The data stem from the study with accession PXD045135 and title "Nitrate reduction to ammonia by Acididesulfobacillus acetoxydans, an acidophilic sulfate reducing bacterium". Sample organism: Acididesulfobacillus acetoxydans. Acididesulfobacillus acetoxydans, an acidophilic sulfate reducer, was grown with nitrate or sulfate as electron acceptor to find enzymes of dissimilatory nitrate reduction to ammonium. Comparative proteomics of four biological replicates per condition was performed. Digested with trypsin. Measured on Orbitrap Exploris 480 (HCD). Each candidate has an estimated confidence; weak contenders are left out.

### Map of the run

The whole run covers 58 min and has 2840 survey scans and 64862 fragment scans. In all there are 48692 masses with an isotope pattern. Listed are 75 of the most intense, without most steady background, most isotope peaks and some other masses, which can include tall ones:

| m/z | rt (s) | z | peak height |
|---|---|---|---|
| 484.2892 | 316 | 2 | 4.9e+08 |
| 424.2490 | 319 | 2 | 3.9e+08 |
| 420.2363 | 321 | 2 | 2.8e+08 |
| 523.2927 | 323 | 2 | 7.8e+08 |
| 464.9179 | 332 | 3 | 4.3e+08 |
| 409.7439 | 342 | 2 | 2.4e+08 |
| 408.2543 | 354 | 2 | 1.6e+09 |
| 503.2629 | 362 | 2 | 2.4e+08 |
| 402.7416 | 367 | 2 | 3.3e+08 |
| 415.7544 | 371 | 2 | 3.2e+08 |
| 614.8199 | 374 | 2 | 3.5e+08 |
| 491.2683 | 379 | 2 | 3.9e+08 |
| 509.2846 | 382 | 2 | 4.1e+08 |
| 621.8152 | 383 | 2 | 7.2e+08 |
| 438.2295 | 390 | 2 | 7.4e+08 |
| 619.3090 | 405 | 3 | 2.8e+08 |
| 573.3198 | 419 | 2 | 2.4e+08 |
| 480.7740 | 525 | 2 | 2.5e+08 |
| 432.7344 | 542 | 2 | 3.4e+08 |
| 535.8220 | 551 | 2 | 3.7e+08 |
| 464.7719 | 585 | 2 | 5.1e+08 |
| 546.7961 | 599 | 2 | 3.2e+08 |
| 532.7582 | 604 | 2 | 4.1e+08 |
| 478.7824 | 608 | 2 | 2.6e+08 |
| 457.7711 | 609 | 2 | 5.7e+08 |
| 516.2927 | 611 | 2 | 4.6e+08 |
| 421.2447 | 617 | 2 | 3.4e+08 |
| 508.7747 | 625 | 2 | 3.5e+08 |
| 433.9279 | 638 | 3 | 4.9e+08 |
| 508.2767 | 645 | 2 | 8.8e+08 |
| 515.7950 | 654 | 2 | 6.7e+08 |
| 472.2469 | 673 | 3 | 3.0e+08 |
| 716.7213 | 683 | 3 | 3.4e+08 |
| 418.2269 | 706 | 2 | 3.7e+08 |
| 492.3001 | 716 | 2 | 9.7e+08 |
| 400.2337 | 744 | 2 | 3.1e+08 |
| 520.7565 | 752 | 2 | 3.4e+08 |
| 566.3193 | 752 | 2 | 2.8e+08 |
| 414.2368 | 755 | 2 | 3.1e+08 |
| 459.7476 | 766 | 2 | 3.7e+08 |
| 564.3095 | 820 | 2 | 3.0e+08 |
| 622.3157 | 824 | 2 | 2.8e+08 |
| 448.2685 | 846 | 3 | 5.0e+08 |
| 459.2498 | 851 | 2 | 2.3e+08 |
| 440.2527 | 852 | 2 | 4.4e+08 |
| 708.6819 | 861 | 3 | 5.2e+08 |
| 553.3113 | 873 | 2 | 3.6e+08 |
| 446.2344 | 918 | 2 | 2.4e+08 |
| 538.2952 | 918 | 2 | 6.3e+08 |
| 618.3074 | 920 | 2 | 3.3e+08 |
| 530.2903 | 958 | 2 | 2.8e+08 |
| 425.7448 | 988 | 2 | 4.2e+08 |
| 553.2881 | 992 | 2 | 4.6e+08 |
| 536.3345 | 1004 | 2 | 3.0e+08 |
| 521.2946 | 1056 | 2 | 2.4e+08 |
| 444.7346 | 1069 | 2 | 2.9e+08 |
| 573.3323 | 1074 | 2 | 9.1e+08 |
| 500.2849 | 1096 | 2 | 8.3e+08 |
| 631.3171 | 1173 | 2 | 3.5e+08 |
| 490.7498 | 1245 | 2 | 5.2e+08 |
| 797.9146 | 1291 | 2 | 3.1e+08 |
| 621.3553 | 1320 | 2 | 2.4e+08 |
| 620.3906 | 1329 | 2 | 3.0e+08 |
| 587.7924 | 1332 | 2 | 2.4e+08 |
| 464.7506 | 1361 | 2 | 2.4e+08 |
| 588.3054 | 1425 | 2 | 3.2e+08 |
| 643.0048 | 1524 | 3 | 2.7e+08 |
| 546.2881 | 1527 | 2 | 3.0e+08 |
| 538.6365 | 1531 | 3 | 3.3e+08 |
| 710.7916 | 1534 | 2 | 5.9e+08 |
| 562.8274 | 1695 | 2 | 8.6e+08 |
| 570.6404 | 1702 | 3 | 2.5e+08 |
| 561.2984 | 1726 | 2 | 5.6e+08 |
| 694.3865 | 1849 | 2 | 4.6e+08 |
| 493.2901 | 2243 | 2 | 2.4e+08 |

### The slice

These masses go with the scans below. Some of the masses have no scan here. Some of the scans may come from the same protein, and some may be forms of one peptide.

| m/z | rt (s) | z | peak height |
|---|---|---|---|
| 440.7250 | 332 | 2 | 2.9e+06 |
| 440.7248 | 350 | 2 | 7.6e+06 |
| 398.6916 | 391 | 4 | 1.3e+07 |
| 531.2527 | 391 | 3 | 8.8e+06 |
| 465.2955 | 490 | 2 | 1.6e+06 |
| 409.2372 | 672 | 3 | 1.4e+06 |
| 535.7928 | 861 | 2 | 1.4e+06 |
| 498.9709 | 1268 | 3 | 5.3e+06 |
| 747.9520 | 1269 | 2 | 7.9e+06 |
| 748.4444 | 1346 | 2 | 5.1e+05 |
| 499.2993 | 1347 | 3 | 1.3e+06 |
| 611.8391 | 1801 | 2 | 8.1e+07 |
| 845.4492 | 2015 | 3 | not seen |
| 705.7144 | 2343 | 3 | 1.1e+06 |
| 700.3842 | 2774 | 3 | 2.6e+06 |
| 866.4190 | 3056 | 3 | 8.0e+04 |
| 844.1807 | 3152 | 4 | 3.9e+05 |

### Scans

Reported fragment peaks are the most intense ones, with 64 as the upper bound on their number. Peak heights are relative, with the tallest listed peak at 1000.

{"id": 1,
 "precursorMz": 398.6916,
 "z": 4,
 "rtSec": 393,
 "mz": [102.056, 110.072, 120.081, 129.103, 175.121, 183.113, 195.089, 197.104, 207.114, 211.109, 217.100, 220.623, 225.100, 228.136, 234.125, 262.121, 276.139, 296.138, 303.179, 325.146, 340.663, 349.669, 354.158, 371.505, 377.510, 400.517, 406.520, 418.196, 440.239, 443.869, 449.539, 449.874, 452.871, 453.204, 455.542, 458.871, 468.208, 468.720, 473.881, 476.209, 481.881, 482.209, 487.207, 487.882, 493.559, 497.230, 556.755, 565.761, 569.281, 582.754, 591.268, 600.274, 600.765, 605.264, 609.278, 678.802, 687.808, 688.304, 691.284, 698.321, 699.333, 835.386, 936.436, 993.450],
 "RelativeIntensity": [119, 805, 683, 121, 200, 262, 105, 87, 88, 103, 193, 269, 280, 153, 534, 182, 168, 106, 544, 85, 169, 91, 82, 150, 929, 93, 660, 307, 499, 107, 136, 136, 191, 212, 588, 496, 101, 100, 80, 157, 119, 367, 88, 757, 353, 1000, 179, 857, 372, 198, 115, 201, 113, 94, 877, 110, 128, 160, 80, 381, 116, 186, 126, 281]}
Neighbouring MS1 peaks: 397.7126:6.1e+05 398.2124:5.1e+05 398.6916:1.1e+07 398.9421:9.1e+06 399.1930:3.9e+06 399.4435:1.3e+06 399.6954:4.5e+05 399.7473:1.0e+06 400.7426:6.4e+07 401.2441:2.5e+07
Assignment: LNFSHGTHEEHGAR (confidence 0.99)
Fragment assignments:
175.121 y1
303.179 y3
440.239 y4
220.623 y4++
569.281 y5
698.321 y6
349.669 y6++
835.386 y7
418.196 y7++
936.436 y8
468.720 y8++
993.450 y9
497.230 y9++
565.761 y10++
377.510 y10+++
609.278 y11++
406.520 y11+++
455.542 y12+++
493.559 y13+++
228.136 b2
449.539 b12+++
276.139 y5-H2O++
340.663 y6-H2O++
556.755 y10-H2O++
600.274 y11-H2O++
600.765 y11-NH3++
211.109 b2-NH3
195.089 internal HG
197.104 internal SH-CO
225.100 internal SH
234.125 internal NF-CO
262.121 internal NF
296.138 internal HGT
102.056 imm. E
110.072 imm. H
120.081 imm. F
449.874 b12+++ 13C

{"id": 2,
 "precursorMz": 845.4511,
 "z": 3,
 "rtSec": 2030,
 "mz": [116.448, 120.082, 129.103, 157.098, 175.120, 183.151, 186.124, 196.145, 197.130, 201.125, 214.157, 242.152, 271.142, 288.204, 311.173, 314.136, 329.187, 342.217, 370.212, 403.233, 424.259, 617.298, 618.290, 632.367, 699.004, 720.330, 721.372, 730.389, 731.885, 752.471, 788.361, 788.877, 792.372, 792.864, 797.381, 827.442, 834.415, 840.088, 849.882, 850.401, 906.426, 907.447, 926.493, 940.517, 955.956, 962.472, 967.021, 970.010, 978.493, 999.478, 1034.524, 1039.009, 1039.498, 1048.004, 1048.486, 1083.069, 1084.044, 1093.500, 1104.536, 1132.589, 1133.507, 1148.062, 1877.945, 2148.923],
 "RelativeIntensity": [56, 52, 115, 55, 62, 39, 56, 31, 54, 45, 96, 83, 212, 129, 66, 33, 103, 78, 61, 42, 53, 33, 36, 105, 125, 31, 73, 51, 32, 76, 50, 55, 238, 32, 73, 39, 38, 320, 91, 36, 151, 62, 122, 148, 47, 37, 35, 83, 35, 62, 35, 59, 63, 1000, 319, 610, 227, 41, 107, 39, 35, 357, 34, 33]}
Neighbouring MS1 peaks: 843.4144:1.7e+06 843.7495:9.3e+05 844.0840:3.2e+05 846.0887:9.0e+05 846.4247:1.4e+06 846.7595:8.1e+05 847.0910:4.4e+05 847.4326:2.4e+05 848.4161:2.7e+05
Assignment: GVNVPESPIELPAVTERDIDDIR (confidence 0.90)
Fragment assignments:
175.120 y1
288.204 y2
403.233 y3
926.493 y16++
970.010 y17++
1034.524 y18++
1083.069 y19++
1132.589 y20++
157.098 b2
271.142 b3
370.212 b4
129.103 a2
342.217 a4
311.173 internal NVP
314.136 internal PES

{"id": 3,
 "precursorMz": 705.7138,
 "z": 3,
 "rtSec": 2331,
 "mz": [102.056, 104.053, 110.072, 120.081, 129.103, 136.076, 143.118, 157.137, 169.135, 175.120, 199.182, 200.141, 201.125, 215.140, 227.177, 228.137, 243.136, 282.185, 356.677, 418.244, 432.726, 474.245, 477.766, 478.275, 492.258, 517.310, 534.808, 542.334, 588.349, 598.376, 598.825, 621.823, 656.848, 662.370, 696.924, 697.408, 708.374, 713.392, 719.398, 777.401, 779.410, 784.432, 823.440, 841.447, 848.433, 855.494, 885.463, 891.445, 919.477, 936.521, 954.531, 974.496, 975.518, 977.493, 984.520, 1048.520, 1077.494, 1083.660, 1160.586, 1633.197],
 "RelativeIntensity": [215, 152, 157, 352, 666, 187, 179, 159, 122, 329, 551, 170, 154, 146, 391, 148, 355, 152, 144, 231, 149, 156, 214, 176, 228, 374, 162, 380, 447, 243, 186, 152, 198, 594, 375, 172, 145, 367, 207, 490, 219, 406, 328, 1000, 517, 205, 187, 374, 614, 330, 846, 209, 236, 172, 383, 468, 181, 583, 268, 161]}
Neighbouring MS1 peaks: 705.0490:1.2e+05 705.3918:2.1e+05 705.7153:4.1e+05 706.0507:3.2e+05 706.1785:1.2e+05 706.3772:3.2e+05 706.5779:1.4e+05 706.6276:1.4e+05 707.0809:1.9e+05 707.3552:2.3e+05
Assignment: EGIKNLDAILEAADGLM[Oxidation]VAR (confidence 0.90)
Fragment assignments:
175.120 y1
492.258 y4
662.370 y6
777.401 y7
848.433 y8
919.477 y9
1048.520 y10
841.447 b8
954.531 b9
477.766 b9++
598.825 b11++
784.432 y8-CH4SO
984.520 y19-H2O++
823.440 b8-H2O
936.521 b9-H2O
102.056 a1
104.053 imm. M

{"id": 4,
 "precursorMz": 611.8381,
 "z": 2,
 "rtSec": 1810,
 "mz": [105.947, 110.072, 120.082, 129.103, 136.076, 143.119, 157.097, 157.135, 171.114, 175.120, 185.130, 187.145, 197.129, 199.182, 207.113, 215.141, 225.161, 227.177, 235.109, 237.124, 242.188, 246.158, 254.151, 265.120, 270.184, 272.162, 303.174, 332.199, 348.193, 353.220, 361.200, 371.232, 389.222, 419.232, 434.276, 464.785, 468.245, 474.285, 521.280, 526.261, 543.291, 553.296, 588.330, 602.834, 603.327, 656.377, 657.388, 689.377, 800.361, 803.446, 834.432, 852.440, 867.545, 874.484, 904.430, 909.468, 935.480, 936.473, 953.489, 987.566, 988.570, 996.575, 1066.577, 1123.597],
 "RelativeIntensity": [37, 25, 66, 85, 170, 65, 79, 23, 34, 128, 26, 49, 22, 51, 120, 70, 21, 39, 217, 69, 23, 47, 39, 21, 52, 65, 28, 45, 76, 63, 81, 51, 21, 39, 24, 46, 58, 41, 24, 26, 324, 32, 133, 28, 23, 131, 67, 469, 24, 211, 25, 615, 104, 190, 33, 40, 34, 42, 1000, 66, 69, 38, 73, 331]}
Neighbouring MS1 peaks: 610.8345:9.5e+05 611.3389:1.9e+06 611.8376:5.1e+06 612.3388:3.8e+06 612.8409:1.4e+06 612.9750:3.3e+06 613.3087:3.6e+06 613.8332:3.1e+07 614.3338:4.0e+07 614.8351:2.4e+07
Assignment: VGITYTNLWR (confidence 0.99)
Fragment assignments:
175.120 y1
361.200 y2
474.285 y3
588.330 y4
689.377 y5
852.440 y6
953.489 y7
1066.577 y8
1123.597 y9
157.097 b2
270.184 b3
371.232 b4
834.432 y6-H2O
935.480 y7-H2O
468.245 y7-H2O++
553.296 y9-H2O++
353.220 b4-H2O
129.103 a2
242.188 a3
602.834 precursor-H2O++
603.327 precursor-NH3++
143.119 internal GI-CO
171.114 internal GI
187.145 internal IT-CO
197.129 internal IT-H2O
215.141 internal IT
237.124 internal TY-CO
254.151 internal GIT-H2O
265.120 internal TY
272.162 internal GIT
136.076 imm. Y
Likely also present: YALAFIPAEAR (2+, m/z 611.34): b2 235.109, y2 246.158, b3 348.193, b4 419.232, y5 543.291, y6 656.377, y7 803.446, y8 874.484, y9 987.566

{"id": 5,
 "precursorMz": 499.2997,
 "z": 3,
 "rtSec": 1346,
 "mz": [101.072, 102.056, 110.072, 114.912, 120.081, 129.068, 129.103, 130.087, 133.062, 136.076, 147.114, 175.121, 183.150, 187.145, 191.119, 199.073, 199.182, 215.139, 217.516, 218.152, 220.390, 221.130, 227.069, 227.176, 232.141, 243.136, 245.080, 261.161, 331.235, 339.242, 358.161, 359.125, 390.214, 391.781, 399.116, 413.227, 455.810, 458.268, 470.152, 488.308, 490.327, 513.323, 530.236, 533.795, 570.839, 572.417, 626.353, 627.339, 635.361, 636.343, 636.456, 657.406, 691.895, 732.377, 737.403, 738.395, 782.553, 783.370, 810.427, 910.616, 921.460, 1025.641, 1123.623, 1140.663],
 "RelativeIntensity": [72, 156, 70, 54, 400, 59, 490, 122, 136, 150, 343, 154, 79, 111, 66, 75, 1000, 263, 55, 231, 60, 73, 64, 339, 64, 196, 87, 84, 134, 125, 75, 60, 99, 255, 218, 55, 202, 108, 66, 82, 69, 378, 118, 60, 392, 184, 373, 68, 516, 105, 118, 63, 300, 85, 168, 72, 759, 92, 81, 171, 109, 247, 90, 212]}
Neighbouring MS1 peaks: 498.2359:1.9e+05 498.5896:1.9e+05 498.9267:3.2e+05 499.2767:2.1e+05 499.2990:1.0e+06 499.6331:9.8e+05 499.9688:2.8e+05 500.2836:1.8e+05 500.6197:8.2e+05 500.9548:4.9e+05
Assignment: ILEDN[Deamidated]GAPIKIIAK (confidence 0.99)
Fragment assignments:
147.114 y1
218.152 y2
331.235 y3
572.417 y5
782.553 y7
391.781 y7++
910.616 y9
455.810 y9++
1025.641 y10
513.323 y10++
1140.663 y11
570.839 y11++
635.361 y12++
691.895 y13++
227.176 b2
129.103 y1-H2O
130.087 y1-NH3
1123.623 y11-NH3
626.353 y12-H2O++
199.182 a2
101.072 internal GA-CO
129.068 internal GA
215.139 internal LE-CO
227.069 internal ED-H2O
243.136 internal LE
245.080 internal ED
339.242 internal PIK
358.161 internal LED
102.056 imm. E

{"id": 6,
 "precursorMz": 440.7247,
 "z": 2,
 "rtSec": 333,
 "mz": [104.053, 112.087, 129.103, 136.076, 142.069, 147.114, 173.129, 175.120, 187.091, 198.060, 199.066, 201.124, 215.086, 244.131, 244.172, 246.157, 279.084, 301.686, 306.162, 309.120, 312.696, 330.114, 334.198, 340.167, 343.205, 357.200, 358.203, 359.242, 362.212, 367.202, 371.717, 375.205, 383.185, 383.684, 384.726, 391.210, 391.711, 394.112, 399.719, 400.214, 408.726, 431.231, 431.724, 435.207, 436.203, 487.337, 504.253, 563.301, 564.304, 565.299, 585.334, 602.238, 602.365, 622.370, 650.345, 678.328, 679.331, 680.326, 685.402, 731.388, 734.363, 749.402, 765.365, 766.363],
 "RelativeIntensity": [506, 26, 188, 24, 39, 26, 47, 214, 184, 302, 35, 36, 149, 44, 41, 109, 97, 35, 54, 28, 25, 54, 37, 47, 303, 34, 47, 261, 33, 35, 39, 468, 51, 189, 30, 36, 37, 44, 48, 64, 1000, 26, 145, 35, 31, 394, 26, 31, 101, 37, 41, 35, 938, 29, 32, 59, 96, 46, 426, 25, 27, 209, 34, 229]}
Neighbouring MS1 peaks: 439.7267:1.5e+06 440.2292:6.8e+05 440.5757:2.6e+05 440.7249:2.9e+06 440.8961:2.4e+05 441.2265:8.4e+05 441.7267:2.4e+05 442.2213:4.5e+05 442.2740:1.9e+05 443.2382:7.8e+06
Assignment: MM[Oxidation]DKIAR (confidence 0.99)
Fragment assignments:
175.120 y1
246.157 y2
359.242 y3
487.337 y4
244.172 y4++
602.365 y5
301.686 y5++
749.402 y6
375.205 y6++
279.084 b2
394.112 b3
585.334 y5-NH3
685.402 y6-CH4SO
731.388 y6-H2O
343.205 y6-CH4SO++
215.086 b2-CH4SO
330.114 b3-CH4SO
408.726 precursor-CH4SO++
431.724 precursor-H2O++
244.131 internal DK
504.253 internal M[Oxidation]DKI
104.053 imm. M
112.087 imm. R-NH3
Likely also present: LSDKEMR (2+, m/z 439.73): b2 201.124, y2 306.162, y3 435.207, y4 563.301, y5 678.328, y6 765.365

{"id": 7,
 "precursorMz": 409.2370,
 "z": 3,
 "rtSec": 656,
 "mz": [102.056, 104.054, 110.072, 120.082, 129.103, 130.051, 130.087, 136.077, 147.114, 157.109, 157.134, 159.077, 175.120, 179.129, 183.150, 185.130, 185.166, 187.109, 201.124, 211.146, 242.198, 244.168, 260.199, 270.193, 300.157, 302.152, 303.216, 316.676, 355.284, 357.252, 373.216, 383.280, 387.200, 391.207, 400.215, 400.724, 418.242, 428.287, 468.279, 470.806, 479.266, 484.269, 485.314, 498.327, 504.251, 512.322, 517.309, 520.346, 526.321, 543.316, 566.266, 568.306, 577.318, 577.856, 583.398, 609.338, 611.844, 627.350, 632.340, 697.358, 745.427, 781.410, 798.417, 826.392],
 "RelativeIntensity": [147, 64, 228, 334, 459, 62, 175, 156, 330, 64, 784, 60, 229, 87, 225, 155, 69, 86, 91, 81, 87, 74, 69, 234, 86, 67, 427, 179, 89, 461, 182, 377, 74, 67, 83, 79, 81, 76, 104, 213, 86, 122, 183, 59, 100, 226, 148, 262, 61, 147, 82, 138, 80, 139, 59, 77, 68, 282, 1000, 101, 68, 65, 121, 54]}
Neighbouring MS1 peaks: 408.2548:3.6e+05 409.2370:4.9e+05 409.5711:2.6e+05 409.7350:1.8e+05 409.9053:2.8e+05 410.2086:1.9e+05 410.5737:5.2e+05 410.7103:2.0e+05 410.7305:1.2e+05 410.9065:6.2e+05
Assignment: RILEDNGAPIK (confidence 0.99)
Fragment assignments:
147.114 y1
260.199 y2
357.252 y3
179.129 y3++
428.287 y4
485.314 y5
270.193 b2
383.280 b3
512.322 b4
627.350 b5
798.417 b7
129.103 y1-H2O
130.087 y1-NH3
468.279 y5-NH3
697.358 y7-NH3
826.392 y8-NH3
609.338 b5-H2O
242.198 a2
355.284 a3
102.056 imm. E

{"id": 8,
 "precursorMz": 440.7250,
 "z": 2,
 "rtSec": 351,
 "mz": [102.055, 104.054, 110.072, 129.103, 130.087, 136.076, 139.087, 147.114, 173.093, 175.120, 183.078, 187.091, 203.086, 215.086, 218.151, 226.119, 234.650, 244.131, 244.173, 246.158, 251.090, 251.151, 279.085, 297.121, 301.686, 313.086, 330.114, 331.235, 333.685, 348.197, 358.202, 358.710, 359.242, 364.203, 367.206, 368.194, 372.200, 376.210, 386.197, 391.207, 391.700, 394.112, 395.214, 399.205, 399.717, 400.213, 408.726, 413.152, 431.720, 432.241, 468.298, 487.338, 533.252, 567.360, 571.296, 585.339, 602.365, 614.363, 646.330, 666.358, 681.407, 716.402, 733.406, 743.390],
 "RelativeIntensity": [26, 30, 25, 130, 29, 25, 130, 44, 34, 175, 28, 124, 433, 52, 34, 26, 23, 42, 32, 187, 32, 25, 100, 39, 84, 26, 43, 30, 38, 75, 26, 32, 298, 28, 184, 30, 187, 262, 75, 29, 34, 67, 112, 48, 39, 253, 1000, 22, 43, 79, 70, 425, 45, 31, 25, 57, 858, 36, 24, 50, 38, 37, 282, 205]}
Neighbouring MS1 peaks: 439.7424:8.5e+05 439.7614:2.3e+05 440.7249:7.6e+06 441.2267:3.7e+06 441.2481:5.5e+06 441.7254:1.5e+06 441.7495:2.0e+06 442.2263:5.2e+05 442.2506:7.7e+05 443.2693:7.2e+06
Same precursor as scan 6 and at about the same time. A modification may sit on another residue here, which would move the fragments between the two sites. Recurring here: that scan's b3, y1, y2, y3, y4, y4++, y5 and y5++.
Assignment: M[Oxidation]MDKIAR (confidence 0.99)
Fragment assignments:
175.120 y1
246.158 y2
359.242 y3
487.338 y4
244.173 y4++
602.365 y5
301.686 y5++
733.406 y6
367.206 y6++
279.085 b2
394.112 b3
585.339 y5-NH3
358.202 y6-H2O++
215.086 b2-CH4SO
330.114 b3-CH4SO
571.296 b5-CH4SO
251.090 a2
408.726 precursor-CH4SO++
431.720 precursor-H2O++
244.131 internal DK
104.054 imm. M

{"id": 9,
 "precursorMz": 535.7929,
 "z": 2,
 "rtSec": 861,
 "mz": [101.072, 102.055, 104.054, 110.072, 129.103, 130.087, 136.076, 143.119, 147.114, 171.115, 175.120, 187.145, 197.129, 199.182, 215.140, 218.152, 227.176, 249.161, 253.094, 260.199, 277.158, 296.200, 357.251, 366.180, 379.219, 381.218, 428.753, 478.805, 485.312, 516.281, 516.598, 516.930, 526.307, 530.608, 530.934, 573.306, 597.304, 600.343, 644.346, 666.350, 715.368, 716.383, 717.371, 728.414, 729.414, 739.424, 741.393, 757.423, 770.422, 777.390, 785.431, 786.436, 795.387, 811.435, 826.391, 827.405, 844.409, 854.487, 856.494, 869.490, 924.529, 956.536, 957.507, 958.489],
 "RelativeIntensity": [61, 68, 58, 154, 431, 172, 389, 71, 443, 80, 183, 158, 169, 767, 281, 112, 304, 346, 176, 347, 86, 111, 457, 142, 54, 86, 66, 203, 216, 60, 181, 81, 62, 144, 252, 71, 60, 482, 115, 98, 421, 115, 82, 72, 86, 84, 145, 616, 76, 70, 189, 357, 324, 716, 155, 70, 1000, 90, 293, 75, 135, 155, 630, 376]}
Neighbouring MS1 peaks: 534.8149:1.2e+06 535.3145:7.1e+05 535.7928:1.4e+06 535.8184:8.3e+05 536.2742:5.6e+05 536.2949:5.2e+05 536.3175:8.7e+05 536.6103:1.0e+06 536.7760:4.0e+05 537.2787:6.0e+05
Relative to scan 5, the neutral mass is about 425.31 Da lighter. Shared peaks include that scan's b2 and y1. Moved by the same mass: that scan's y7 to 357.251 (y3 here), y9 to 485.312 (y5 here), y10 to 600.343 (y6 here), y11 to 715.368 (y7 here).
Assignment: ILEDN[Deamidated]GAPIK (confidence 0.99)
Fragment assignments:
147.114 y1
260.199 y2
357.251 y3
485.312 y5
600.343 y6
715.368 y7
844.409 y8
227.176 b2
129.103 y1-H2O
130.087 y1-NH3
826.391 y8-H2O
199.182 a2
102.055 imm. E

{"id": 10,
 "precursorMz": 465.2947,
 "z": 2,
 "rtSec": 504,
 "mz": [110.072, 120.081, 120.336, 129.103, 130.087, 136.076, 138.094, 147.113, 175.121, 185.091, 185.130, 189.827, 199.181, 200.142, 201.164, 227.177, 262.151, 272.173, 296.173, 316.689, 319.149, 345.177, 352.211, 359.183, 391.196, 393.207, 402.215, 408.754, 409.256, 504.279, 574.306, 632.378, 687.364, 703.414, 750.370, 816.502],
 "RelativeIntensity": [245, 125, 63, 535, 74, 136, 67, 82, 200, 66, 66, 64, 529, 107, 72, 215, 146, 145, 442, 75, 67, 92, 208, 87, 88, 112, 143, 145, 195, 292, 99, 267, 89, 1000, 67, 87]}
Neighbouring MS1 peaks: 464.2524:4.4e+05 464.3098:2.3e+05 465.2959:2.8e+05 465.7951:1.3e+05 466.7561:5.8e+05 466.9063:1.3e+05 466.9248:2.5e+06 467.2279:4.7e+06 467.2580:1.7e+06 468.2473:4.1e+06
Assignment: IIAKIESR (confidence 0.99)
Fragment assignments:
175.121 y1
262.151 y2
391.196 y3
504.279 y4
632.378 y5
316.689 y5++
703.414 y6
352.211 y6++
816.502 y7
408.754 y7++
227.177 b2
199.181 a2
185.130 internal IA
200.142 internal AK

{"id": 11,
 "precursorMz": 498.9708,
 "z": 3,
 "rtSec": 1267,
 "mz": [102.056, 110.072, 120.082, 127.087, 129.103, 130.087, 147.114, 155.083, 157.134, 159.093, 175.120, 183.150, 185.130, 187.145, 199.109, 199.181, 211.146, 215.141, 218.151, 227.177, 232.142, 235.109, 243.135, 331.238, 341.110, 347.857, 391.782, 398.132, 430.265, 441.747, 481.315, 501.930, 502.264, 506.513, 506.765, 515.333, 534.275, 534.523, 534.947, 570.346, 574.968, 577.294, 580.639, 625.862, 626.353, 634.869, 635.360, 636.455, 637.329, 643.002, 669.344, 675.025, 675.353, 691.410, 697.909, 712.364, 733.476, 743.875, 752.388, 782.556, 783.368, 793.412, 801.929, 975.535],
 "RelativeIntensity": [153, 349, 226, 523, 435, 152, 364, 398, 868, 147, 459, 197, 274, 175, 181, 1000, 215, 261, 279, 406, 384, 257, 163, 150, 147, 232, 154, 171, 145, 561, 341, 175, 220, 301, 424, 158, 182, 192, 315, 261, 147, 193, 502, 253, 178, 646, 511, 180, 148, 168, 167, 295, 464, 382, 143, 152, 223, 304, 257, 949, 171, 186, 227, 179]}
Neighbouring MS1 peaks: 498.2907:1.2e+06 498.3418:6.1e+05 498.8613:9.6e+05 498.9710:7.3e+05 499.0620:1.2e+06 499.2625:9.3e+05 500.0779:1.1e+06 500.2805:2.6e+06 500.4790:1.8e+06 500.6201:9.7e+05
Relative to scan 5, the neutral mass is about 0.99 Da lighter. Shared peaks include that scan's b2, y1, y2, y3, y7 and y7++. Shifted by that mass, divided by the ion's charge: that scan's y11++ to 570.346, y12++ to 634.869, y13++ to 691.410.
Assignment: ILEDNGAPIKIIAK (confidence 0.99)
Fragment assignments:
147.114 y1
218.151 y2
331.238 y3
782.556 y7
391.782 y7++
570.346 y11++
634.869 y12++
691.410 y13++
227.177 b2
129.103 y1-H2O
130.087 y1-NH3
625.862 y12-H2O++
626.353 y12-NH3++
199.181 a2
102.056 imm. E

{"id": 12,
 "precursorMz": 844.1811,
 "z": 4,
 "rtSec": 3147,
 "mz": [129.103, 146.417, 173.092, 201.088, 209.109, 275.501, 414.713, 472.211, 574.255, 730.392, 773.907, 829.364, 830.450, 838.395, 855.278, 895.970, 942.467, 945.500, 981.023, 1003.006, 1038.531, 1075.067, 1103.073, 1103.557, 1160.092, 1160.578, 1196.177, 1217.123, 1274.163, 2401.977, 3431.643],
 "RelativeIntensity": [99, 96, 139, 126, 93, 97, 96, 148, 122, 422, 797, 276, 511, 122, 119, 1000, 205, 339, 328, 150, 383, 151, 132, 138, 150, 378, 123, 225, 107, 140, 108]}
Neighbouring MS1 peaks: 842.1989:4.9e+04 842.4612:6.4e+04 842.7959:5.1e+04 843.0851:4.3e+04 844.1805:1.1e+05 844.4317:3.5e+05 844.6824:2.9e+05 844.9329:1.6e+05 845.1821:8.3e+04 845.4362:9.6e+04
Assignment: AEASDVANAILDGADAVMLSGETAAGRFPVEAVR (confidence 0.90)
Fragment assignments:
730.392 y14++
773.907 y15++
830.450 y16++
895.970 y17++
945.500 y18++
981.023 y19++
1038.531 y20++
1160.092 y23++
201.088 b2
829.364 b9
942.467 b10
173.092 a2

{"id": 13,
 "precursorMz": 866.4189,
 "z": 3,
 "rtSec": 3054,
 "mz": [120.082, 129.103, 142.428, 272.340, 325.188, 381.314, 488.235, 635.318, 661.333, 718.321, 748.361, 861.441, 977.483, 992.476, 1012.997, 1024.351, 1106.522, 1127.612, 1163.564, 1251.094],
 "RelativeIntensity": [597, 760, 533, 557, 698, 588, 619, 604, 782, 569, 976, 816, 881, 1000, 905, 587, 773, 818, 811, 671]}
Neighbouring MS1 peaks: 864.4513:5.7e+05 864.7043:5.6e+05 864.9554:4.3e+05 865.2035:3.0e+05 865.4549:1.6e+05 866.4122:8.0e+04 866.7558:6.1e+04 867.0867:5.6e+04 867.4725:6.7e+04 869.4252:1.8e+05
Assignment: AEASDVANAILDGADAVMLSGETAAGR + a sodium ion in place of a proton (+21.982 Da) (site open) (confidence 0.40)
Fragment assignments:
661.333 y7
748.361 y8
861.441 y9
992.476 y10
977.483 y20++
1012.997 y21++
1163.564 y24++
488.235 y10-NH3++

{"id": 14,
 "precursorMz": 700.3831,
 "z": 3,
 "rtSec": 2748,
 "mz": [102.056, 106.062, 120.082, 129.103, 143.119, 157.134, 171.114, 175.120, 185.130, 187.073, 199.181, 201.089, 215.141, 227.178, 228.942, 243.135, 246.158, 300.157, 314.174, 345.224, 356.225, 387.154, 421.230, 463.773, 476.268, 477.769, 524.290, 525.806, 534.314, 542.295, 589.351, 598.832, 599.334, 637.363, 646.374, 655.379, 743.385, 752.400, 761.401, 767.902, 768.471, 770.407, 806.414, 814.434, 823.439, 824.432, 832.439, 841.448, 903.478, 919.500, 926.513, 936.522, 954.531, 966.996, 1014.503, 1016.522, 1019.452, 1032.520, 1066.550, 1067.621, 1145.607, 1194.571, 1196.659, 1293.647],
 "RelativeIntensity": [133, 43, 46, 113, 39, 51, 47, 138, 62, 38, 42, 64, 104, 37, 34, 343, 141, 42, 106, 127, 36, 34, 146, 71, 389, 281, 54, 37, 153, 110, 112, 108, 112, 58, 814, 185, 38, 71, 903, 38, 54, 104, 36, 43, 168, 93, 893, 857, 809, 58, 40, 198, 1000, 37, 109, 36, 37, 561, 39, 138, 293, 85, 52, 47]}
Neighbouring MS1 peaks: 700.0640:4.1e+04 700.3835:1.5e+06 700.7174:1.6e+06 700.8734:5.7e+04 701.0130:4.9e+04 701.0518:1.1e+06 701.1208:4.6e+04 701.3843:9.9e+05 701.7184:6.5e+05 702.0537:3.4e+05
Relative to scan 3, the neutral mass is about 15.99 Da lighter. Shared peaks include that scan's b8, b9, b9++, b11++ and y1. Shifted by that mass: that scan's y4 to 476.268, y6 to 646.374, y7 to 761.401, y8 to 832.439, y9 to 903.478.
Assignment: EGIKNLDAILEAADGLMVAR (confidence 0.99)
Fragment assignments:
175.120 y1
246.158 y2
345.224 y3
476.268 y4
589.351 y5
646.374 y6
761.401 y7
832.439 y8
903.478 y9
1032.520 y10
1145.607 y11
187.073 b2
300.157 b3
542.295 b5
655.379 b6
770.407 b7
841.448 b8
421.230 b8++
954.531 b9
477.769 b9++
1067.621 b10
534.314 b10++
1196.659 b11
598.832 b11++
743.385 y7-H2O
814.434 y8-H2O
1014.503 y10-H2O
524.290 b5-H2O
637.363 b6-H2O
752.400 b7-H2O
823.439 b8-H2O
936.522 b9-H2O
102.056 a1
143.119 internal GI-CO
157.134 internal AI-CO
171.114 internal GI
185.130 internal AI
199.181 internal IL-CO
201.089 internal EA
215.141 internal LE-CO
227.178 internal IL
243.135 internal LE
314.174 internal LEA
387.154 internal EAAD
599.334 b11++ 13C

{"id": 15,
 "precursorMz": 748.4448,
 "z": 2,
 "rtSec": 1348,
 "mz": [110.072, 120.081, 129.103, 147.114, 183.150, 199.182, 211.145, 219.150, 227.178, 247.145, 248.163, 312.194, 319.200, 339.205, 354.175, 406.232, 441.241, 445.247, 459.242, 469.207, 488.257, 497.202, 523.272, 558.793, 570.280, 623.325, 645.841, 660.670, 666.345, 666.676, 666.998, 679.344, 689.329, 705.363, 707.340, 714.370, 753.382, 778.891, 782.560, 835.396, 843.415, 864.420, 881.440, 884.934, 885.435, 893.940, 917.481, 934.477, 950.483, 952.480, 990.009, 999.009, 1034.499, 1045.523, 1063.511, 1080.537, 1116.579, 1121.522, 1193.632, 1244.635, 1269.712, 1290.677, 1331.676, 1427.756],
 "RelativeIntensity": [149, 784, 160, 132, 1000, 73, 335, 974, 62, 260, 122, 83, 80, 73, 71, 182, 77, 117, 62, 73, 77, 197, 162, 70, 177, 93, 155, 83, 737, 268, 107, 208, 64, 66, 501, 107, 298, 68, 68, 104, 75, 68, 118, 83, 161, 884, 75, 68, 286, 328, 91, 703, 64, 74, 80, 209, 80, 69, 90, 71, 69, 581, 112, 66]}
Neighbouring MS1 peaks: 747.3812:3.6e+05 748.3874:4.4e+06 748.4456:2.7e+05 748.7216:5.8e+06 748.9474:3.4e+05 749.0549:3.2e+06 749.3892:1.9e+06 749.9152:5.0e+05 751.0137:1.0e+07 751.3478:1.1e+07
Assignment: unidentified

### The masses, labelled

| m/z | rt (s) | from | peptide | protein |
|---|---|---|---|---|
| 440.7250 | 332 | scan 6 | MM[Oxidation]DKIAR | Pyruvate kinase (A0A8S0WZE6) |
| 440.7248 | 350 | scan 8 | M[Oxidation]MDKIAR | Pyruvate kinase (A0A8S0WZE6) |
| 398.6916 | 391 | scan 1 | LNFSHGTHEEHGAR | Pyruvate kinase (A0A8S0WZE6) |
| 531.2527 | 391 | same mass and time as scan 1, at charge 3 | LNFSHGTHEEHGAR | Pyruvate kinase (A0A8S0WZE6) |
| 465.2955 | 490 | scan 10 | IIAKIESR | Pyruvate kinase (A0A8S0WZE6) |
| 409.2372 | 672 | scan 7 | RILEDNGAPIK | Pyruvate kinase (A0A8S0WZE6) |
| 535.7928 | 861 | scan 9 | ILEDN[Deamidated]GAPIK | Pyruvate kinase (A0A8S0WZE6) |
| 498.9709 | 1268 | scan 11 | ILEDNGAPIKIIAK | Pyruvate kinase (A0A8S0WZE6) |
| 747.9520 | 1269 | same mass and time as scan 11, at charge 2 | ILEDNGAPIKIIAK | Pyruvate kinase (A0A8S0WZE6) |
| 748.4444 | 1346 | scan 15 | unknown | - |
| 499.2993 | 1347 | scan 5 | ILEDN[Deamidated]GAPIKIIAK | Pyruvate kinase (A0A8S0WZE6) |
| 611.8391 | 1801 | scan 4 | VGITYTNLWR | Pyruvate kinase (A0A8S0WZE6) |
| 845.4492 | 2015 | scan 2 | GVNVPESPIELPAVTERDIDDIR | Pyruvate kinase (A0A8S0WZE6) |
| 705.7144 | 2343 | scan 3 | EGIKNLDAILEAADGLM[Oxidation]VAR | Pyruvate kinase (A0A8S0WZE6) |
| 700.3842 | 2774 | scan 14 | EGIKNLDAILEAADGLMVAR | Pyruvate kinase (A0A8S0WZE6) |
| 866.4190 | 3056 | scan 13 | AEASDVANAILDGADAVMLSGETAAGR and a sodium ion in place of a proton (+21.982 Da), position not fixed by the fragments (only a guess) | Pyruvate kinase (A0A8S0WZE6), if the peptide is right |
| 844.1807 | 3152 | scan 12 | AEASDVANAILDGADAVMLSGETAAGRFPVEAVR | Pyruvate kinase (A0A8S0WZE6) |

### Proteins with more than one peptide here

- Scans 1, 2, 3, 4, 5, 6, 7, 8, 9, 10, 11, 12 and 14: 10 peptides of Pyruvate kinase (DEACI_2592, A0A8S0WZE6). These scans cover residues 33-46, 105-114, 156-178, 204-242 and 291-331 of its 577 residues. Scan 13 may belong here too.